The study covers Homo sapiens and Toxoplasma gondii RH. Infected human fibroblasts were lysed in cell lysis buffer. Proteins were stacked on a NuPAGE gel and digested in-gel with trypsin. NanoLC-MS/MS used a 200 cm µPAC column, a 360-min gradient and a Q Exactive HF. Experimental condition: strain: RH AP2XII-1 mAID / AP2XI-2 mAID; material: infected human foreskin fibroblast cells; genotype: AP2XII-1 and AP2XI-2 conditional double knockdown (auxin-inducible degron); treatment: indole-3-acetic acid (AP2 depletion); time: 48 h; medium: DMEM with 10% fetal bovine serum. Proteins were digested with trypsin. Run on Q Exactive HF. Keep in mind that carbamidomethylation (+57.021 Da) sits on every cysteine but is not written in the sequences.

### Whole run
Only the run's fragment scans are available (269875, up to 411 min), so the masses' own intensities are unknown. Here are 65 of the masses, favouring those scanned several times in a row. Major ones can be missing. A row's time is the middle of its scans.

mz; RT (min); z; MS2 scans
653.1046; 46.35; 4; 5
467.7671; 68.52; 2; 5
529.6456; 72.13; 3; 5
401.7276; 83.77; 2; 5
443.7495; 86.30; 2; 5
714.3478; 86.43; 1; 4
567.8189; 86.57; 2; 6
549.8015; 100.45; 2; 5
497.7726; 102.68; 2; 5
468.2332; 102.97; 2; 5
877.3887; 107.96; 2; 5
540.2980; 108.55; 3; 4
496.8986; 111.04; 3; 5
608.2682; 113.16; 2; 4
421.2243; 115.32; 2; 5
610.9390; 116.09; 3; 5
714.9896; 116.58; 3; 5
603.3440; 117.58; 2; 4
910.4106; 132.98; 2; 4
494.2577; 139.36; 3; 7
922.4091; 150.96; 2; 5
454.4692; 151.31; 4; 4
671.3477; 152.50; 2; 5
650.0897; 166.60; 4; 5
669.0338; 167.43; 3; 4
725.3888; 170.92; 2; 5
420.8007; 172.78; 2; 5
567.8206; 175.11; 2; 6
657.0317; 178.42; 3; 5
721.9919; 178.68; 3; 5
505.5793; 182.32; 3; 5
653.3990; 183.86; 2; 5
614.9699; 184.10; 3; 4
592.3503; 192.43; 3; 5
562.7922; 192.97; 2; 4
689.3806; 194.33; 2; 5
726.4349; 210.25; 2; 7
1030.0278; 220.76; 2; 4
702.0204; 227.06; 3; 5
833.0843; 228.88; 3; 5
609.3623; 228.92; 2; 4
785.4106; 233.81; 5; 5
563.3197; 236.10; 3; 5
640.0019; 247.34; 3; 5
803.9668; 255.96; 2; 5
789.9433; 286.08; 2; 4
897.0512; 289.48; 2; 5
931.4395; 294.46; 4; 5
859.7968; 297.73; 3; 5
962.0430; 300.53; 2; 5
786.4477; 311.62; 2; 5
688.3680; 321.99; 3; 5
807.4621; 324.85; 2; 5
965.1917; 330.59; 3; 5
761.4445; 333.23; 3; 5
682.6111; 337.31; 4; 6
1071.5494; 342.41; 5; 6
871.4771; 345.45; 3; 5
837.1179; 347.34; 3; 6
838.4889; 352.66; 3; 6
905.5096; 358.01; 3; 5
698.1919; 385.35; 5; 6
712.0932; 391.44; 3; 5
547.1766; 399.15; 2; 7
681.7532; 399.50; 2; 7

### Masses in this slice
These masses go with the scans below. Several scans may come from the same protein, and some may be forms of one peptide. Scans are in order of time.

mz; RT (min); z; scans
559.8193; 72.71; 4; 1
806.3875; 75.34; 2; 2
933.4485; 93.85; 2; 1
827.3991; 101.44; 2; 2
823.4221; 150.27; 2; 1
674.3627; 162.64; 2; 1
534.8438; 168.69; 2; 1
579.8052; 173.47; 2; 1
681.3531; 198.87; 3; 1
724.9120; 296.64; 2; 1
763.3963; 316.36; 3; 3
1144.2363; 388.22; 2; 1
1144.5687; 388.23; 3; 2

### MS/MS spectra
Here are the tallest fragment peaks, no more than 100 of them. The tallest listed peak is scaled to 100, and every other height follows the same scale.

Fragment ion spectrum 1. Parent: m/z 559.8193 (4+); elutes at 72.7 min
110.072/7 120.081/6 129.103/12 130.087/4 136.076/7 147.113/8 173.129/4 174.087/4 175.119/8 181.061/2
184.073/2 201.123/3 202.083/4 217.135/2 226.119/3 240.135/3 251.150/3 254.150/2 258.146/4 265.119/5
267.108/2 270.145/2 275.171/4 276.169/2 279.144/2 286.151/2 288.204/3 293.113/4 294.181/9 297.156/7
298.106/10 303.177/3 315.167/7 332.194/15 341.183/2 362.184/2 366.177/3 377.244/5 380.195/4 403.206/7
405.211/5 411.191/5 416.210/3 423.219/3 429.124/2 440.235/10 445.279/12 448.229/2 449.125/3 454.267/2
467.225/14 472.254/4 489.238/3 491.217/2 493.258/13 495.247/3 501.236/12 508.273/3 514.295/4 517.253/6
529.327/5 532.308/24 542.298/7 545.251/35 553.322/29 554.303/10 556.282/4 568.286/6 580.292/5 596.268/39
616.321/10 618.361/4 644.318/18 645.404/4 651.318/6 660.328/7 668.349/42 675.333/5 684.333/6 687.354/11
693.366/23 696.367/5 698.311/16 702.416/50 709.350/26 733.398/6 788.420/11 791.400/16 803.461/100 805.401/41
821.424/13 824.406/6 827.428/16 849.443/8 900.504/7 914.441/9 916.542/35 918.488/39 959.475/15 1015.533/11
Marked peaks: -
Plausible peptides: unknown
A peptide near this m/z would explain some peaks: NSLTGLSIGGAK, 2+, precursor 559.32. Ions: 147.113 = y1, 202.083 = b2, 275.171 = y3, 315.167 = b3, 332.194 = y4, 445.279 = y5, 532.308 = y6, 702.416 = y8, 803.461 = y9, 916.542 = y10

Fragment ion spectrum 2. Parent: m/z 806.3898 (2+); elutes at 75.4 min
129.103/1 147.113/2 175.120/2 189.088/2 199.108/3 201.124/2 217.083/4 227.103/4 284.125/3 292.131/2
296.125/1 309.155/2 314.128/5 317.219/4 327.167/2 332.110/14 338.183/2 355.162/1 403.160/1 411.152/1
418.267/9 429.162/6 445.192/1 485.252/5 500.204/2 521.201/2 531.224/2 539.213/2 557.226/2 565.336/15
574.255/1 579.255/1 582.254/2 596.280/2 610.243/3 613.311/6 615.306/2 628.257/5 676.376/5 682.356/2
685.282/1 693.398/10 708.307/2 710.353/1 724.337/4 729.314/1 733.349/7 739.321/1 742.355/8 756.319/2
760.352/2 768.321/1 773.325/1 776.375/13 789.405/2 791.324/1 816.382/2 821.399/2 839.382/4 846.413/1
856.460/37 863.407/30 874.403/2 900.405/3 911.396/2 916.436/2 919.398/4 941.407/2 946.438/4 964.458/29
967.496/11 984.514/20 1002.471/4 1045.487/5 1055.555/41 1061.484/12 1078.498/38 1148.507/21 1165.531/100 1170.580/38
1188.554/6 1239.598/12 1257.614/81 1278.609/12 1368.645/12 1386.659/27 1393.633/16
Marked peaks: 147.113 = y1 +K, 317.219 = y3 +GI, 418.267 = y4 +T, 565.336 = y5 +F, 693.398 = y6 +Q, 856.460 = y7 +Y, 984.514 = y8 +Q, 1055.555 = y9 +A, 1170.580 = y10 +D, 1257.614 = y11 +S, 1386.659 = y12 +E, 742.355 = y13(2+) +P, 355.162 = b4, 557.226 = b6 +SD, 628.257 = b7 +A, 756.319 = b8 +Q, 129.103 = y1-H2O, 967.496 = y8-NH3, 1239.598 = y11-H2O, 1368.645 = y12-H2O, 733.349 = y13-H2O(2+), 539.213 = b6-H2O, 610.243 = b7-H2O, 327.167 = a4, 189.088 = int ES-CO, 199.108 = int PE-CO, 217.083 = int ES, 227.103 = int PE, 284.125 = int GPE, 292.131 = int QY, 332.110 = int ESD, 429.162 = int PESD, 500.204 = int PESDA
Plausible peptides:
  AGPESDAQYQFTGIK (99%)
From: ATP synthase F(0) complex subunit k, mitochondrial (ATP5MK, Q96IX5, Homo sapiens)

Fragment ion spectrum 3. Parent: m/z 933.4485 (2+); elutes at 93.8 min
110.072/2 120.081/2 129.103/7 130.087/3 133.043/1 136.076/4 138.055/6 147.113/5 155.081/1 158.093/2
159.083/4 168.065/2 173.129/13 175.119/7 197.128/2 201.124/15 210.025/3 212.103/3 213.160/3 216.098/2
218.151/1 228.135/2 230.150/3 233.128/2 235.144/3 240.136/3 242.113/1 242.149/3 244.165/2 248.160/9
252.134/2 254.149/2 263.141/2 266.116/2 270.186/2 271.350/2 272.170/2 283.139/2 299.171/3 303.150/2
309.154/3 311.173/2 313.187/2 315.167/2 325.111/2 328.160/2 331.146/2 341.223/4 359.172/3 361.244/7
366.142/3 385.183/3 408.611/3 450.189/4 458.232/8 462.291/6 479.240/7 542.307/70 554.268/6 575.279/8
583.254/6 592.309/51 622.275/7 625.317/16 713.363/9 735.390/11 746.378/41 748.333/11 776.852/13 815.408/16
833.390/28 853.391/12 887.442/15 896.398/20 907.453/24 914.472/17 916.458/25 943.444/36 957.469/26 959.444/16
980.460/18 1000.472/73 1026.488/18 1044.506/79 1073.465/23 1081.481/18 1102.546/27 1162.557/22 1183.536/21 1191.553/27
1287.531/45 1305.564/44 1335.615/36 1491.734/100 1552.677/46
Marked peaks: 147.113 = y1 +K, 248.160 = y2 +T, 361.244 = y3 +L, 462.291 = y4 +T, 907.453 = y8, 1044.506 = y9 +H, 1335.615 = y12 +SGF, 748.333 = y13(2+) +C, 1552.677 = y14 +G, 776.852 = y14(2+), 833.390 = y15(2+) +I, 201.124 = b2 +TV, 959.444 = b9, 129.103 = y1-H2O, 130.087 = y1-NH3, 230.150 = y2-H2O, 1026.488 = y9-H2O, 173.129 = a2, 331.146 = int IGC, 110.072 = H immonium, 120.081 = F immonium, 133.043 = C(cam) immonium
Plausible peptides:
  TVIGCSGFHGDCLTLTK (99%)
From: Proteasome subunit beta type-1 (PSMB1, P20618, Homo sapiens)

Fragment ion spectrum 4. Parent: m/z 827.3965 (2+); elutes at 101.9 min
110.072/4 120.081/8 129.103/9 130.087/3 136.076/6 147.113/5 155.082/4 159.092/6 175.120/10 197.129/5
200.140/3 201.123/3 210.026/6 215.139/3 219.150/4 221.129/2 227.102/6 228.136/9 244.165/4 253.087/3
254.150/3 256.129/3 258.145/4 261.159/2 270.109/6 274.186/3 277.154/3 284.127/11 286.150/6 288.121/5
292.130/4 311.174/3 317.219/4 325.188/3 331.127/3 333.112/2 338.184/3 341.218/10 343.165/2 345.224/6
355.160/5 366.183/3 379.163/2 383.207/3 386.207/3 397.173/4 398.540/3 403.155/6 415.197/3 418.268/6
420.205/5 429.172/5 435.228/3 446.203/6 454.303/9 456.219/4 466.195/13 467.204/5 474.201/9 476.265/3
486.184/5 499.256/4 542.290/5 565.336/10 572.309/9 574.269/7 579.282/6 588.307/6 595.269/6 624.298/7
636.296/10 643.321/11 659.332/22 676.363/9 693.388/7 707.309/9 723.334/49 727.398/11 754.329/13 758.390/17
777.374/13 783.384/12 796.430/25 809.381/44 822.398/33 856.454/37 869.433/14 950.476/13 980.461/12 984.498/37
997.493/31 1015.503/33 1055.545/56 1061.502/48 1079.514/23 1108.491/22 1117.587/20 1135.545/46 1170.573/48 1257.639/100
Compared with scan 2, the neutral mass is about 42.01 Da heavier. The peaks in common include that scan's y3, y4, y5, y6, y7, y8, y9 and y10. Moved by the same mass: scan 2's b4 to 397.173.
Marked peaks: 147.113 = y1 +K, 317.219 = y3 +GI, 418.268 = y4 +T, 565.336 = y5 +F, 693.388 = y6 +Q, 856.454 = y7 +Y, 984.498 = y8 +Q, 1055.545 = y9 +A, 1170.573 = y10 +D, 397.173 = b4, 129.103 = y1-H2O, 130.087 = y1-NH3, 676.363 = y6-NH3, 379.163 = b4-H2O, 466.195 = b5-H2O, 120.081 = F immonium, 136.076 = Y immonium
Plausible peptides:
  [Acetyl]-AGPESDAQYQFTGIK (99%)
From: ATP synthase F(0) complex subunit k, mitochondrial (ATP5MK, Q96IX5, Homo sapiens)
Another precursor seems to contribute: ASEWVQQVSGLM[Oxidation]DGK, 2+, precursor 825.90. Ions: 288.121 = b3, 474.201 = b4, 579.282 = y5, 723.334 = y7, 822.398 = y8

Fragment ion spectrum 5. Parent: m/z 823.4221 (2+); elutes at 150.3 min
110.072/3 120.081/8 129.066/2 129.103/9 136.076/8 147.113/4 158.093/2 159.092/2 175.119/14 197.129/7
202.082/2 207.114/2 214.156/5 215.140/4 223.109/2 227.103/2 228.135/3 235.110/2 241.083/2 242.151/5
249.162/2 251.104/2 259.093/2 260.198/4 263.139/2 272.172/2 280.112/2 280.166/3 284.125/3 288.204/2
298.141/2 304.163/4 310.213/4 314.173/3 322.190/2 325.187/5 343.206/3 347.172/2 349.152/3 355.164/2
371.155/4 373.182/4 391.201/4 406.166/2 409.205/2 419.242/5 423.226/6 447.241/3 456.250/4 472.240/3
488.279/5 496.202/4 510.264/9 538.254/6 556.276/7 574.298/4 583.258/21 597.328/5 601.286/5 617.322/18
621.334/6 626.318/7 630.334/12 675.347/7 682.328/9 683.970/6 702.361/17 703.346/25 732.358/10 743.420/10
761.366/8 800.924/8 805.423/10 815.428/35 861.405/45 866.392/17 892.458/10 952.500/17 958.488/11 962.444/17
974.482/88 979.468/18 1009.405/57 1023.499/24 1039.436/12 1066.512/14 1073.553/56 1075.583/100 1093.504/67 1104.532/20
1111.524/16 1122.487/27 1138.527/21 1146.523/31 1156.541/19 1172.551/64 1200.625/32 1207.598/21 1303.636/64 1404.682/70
Marked peaks: 175.119 = y1 +R, 304.163 = y2 +E, 488.279 = y4 +LA, 617.322 = y5 +E, 732.358 = y6 +D, 861.405 = y7 +E, 974.482 = y8 +L, 1073.553 = y9 +V, 1303.636 = y11 +TE, 1404.682 = y12 +T, 242.151 = b2 +QL, 158.093 = y1-NH3, 325.187 = b3-H2O, 214.156 = a2, 314.173 = int ELA
Plausible peptides:
  QLTTEVLEDELAER (98%)
From: Uncharacterized protein (BN1205_009320, V4Z6N1, Toxoplasma gondii)

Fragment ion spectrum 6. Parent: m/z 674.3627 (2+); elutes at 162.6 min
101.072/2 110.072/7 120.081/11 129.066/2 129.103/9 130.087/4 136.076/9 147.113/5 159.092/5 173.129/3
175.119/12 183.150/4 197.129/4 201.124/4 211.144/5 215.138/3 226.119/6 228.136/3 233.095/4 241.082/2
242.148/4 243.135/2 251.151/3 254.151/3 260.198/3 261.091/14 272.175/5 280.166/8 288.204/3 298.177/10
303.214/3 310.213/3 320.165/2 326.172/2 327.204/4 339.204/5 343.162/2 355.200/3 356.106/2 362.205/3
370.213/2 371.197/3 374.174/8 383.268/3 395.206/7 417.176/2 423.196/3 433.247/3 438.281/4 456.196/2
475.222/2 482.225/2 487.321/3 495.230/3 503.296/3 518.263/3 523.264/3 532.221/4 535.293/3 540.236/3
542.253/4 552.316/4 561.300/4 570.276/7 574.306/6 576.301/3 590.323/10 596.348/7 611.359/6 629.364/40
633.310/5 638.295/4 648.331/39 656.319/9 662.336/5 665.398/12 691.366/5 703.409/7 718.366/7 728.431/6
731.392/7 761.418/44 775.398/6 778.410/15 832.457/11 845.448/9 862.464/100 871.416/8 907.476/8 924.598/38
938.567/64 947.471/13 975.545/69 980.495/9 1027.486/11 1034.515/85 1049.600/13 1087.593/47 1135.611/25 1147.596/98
Marked peaks: -
Plausible peptides: none found

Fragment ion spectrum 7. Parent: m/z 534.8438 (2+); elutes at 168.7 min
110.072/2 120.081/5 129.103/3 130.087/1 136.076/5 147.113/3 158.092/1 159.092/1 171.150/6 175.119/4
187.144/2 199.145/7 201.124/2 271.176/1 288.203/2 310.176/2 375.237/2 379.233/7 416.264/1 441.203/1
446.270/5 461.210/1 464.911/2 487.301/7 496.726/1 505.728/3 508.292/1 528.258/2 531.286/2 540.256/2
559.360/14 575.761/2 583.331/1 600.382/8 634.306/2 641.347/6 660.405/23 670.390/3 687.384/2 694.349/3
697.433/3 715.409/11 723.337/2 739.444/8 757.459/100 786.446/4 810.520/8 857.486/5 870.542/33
Marked peaks: 175.119 = y1 +R, 288.203 = y2 +L, 375.237 = y3 +S, 446.270 = y4 +A, 559.360 = y5 +L, 660.405 = y6 +T, 757.459 = y7 +P, 379.233 = y7(2+), 870.542 = y8 +L, 199.145 = b2 +VV, 158.092 = y1-NH3, 271.176 = y2-NH3, 739.444 = y7-H2O, 171.150 = a2, 201.124 = int SL
Plausible peptides:
  VVLPTLASLR (99%)
From: 1-phosphatidylinositol 4,5-bisphosphate phosphodiesterase beta-3 (PLCB3, Q01970, Homo sapiens)
Another precursor seems to contribute: HKQEEASEAASLAADLAQIR, 4+, precursor 535.28. Ions: 416.264 = y3, 487.301 = y4, 600.382 = y5, 715.409 = y6, 786.446 = y7, 857.486 = y8

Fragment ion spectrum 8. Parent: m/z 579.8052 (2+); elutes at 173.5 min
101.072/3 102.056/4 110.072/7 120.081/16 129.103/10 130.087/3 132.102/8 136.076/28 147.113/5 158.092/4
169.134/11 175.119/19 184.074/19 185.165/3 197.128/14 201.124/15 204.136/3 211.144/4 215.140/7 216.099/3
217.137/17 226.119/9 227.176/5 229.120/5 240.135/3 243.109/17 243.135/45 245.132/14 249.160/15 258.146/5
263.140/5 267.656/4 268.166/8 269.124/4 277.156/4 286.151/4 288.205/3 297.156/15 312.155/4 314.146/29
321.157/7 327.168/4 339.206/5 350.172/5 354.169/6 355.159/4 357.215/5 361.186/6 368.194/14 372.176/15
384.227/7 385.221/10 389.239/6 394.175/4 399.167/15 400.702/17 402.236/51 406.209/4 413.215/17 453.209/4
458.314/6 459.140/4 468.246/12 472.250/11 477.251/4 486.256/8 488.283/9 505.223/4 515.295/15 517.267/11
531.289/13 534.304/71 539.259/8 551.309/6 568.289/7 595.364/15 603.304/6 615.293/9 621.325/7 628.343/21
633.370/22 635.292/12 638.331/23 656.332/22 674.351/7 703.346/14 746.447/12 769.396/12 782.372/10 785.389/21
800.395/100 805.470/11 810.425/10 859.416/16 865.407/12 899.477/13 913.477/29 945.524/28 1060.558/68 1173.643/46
Marked peaks: -
Plausible peptides: no confident match

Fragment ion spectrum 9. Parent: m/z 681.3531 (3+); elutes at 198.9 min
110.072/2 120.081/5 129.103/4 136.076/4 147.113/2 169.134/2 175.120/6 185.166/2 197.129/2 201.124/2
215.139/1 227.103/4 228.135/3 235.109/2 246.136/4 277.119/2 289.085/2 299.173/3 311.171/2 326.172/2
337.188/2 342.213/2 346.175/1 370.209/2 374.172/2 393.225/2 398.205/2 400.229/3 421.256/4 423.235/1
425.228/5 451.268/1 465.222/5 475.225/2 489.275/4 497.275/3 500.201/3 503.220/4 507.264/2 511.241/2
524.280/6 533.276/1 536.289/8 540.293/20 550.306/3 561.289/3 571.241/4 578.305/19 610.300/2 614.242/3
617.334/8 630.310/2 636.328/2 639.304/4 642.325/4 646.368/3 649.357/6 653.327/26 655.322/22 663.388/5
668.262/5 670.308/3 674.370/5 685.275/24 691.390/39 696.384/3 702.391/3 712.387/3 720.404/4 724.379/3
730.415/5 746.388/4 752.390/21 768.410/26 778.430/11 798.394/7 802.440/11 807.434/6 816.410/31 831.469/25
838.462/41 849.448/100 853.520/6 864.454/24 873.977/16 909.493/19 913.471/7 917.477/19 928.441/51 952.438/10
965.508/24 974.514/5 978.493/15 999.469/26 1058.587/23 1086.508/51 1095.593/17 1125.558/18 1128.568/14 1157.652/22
Marked peaks: 175.120 = y1 +R, 423.235 = y3 +FT, 524.280 = y4 +T, 653.327 = y5 +E, 752.390 = y6 +V, 849.448 = y7 +P, 425.228 = y7(2+), 978.493 = y8 +E, 1125.558 = y9 +F, 465.222 = b5, 578.305 = b6 +L, 691.390 = b7 +L, 917.477 = b9 +PE, 507.264 = y4-NH3, 674.370 = b7-NH3, 337.188 = b7-H2O(2+), 326.172 = int EPV, 374.172 = int PEF, 110.072 = H immonium, 120.081 = F immonium
Plausible peptides:
  AAAHNLLPEFEPVETFTR (99%)
From: Uncharacterized protein (BN1205_052060, V4YPD7, Toxoplasma gondii)
Another precursor seems to contribute: MKPLDGSALYTGSALDFVR, 3+, precursor 681.02. Ions: 421.256 = y3, 642.325 = b6, 720.404 = y6, 807.434 = y7, 864.454 = y8, 965.508 = y9, 1128.568 = y10

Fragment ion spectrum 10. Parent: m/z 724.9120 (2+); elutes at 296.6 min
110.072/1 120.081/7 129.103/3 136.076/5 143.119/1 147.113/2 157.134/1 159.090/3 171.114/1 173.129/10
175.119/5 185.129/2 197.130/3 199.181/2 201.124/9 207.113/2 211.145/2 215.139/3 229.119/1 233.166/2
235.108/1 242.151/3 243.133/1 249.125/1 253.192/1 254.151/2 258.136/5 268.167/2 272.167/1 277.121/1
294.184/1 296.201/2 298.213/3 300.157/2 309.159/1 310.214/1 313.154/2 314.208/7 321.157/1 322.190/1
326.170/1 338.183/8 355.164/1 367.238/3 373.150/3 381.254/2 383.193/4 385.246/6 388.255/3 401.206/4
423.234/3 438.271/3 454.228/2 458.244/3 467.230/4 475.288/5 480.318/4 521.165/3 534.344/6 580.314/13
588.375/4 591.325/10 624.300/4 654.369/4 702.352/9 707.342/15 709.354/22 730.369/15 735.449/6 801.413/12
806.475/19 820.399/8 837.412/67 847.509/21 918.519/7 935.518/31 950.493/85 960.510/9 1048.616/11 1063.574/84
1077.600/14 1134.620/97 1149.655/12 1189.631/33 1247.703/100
Marked peaks: 175.119 = y1 +R, 338.183 = y2 +Y, 467.230 = y3 +E, 580.314 = y4 +L, 709.354 = y5 +E, 837.412 = y6 +Q, 950.493 = y7 +L, 1063.574 = y8 +L, 1134.620 = y9 +A, 1247.703 = y10 +L, 201.124 = b2 +TV, 314.208 = b3 +L, 385.246 = b4 +A, 321.157 = y2-NH3, 296.201 = b3-H2O, 367.238 = b4-H2O, 480.318 = b5-H2O, 173.129 = a2, 157.134 = int LA-CO, 185.129 = int LA, 215.139 = int EL-CO, 242.151 = int LQ, 243.133 = int EL, 298.213 = int LAL, 136.076 = Y immonium
Plausible peptides:
  TVLALLQELEYR picked at isotope +1 (99%)
From: Uncharacterized protein (BN1205_009320, V4Z6N1, Toxoplasma gondii)

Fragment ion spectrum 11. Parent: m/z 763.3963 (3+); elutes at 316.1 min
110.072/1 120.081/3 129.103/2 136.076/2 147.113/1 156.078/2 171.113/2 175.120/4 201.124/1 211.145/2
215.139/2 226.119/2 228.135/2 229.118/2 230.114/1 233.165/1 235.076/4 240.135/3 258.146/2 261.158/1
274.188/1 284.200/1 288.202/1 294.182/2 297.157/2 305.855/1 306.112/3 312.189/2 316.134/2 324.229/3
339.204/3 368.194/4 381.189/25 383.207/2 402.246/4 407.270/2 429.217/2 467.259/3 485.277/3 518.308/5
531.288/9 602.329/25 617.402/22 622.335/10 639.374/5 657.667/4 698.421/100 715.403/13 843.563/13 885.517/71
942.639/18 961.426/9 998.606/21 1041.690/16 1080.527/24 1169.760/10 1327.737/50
Marked peaks: 175.120 = y1 +R, 274.188 = y2 +V, 402.246 = y4 +AG, 531.288 = y5 +E, 602.329 = y6 +A, 715.403 = y7 +L, 885.517 = y9 +GL, 998.606 = y10 +I, 1327.737 = y13 +PTM, 230.114 = b2 +TQ, 961.426 = b9, 228.135 = int AGV, 316.134 = int PAM[Oxidation], 429.217 = int PAM[Oxidation]L
Plausible peptides:
  TQTSDPAM[Oxidation]LPTMIGLLAEAGVR (90%)
From: D-3-phosphoglycerate dehydrogenase (PHGDH, O43175, Homo sapiens)
Another precursor seems to contribute: VASVQVVIIPILFK, 2+, precursor 763.49. Ions: 147.113 = y1, 171.113 = b2, 258.146 = b3, 294.182 = y2, 617.402 = y5, 942.639 = y8, 1169.760 = y10

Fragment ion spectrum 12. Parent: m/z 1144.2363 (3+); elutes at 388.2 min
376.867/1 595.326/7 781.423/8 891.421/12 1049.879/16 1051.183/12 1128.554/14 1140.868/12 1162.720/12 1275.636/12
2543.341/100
Marked peaks: 595.326 = y5, 781.423 = y7 +SV, 1128.554 = y10 +FAE, 1275.636 = y11 +F, 891.421 = b7
Plausible peptides:
  ETDELFRPPLEDTIVQASNFFAESVGSLYR (60%)
From: Uncharacterized protein (BN1205_009320, V4Z6N1, Toxoplasma gondii), if the peptide is right

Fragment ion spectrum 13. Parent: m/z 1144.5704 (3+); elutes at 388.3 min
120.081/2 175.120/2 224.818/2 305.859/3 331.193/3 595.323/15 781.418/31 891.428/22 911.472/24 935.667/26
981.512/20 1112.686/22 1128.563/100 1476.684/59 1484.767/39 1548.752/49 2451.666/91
Marked peaks: 175.120 = y1 +R, 595.323 = y5, 781.418 = y7 +SV, 981.512 = y9 +AE, 1128.563 = y10 +F, 1476.684 = y13 +SNF, 891.428 = b7, 120.081 = F immonium
Plausible peptides:
  ETDELFRPPLEDTIVQASNFFAESVGSLYR picked at isotope +1 (55%)
From: Uncharacterized protein (BN1205_009320, V4Z6N1, Toxoplasma gondii), if the peptide is right

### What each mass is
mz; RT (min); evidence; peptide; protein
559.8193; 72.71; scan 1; unlabelled; -
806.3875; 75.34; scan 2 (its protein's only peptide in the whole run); AGPESDAQYQFTGIK; ATP5MK (rests on one peptide)
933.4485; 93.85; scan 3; TVIGCSGFHGDCLTLTK; PSMB1
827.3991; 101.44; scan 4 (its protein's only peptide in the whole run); [Acetyl]-AGPESDAQYQFTGIK; ATP5MK (rests on one peptide)
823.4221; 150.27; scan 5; QLTTEVLEDELAER; Uncharacterized protein (V4Z6N1)
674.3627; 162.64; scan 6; unlabelled; -
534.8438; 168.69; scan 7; VVLPTLASLR; PLCB3
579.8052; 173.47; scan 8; unlabelled; -
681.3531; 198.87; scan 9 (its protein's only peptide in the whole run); AAAHNLLPEFEPVETFTR; Uncharacterized protein (V4YPD7) (rests on one peptide)
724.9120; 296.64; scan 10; TVLALLQELEYR picked at isotope +1; Uncharacterized protein (V4Z6N1)
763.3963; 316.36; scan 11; TQTSDPAM[Oxidation]LPTMIGLLAEAGVR; PHGDH
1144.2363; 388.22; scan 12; ETDELFRPPLEDTIVQASNFFAESVGSLYR (uncertain); Uncharacterized protein (V4Z6N1), if the peptide is right
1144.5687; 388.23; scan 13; ETDELFRPPLEDTIVQASNFFAESVGSLYR picked at isotope +1 (uncertain); Uncharacterized protein (V4Z6N1), if the peptide is right

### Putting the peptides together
- Scans 5 and 10: 2 peptides of Uncharacterized protein (BN1205_009320, V4Z6N1, Toxoplasma gondii). These scans cover residues 1452-1463 and 1550-1563 of its 1674 residues. Scans 12 and 13 may belong here too.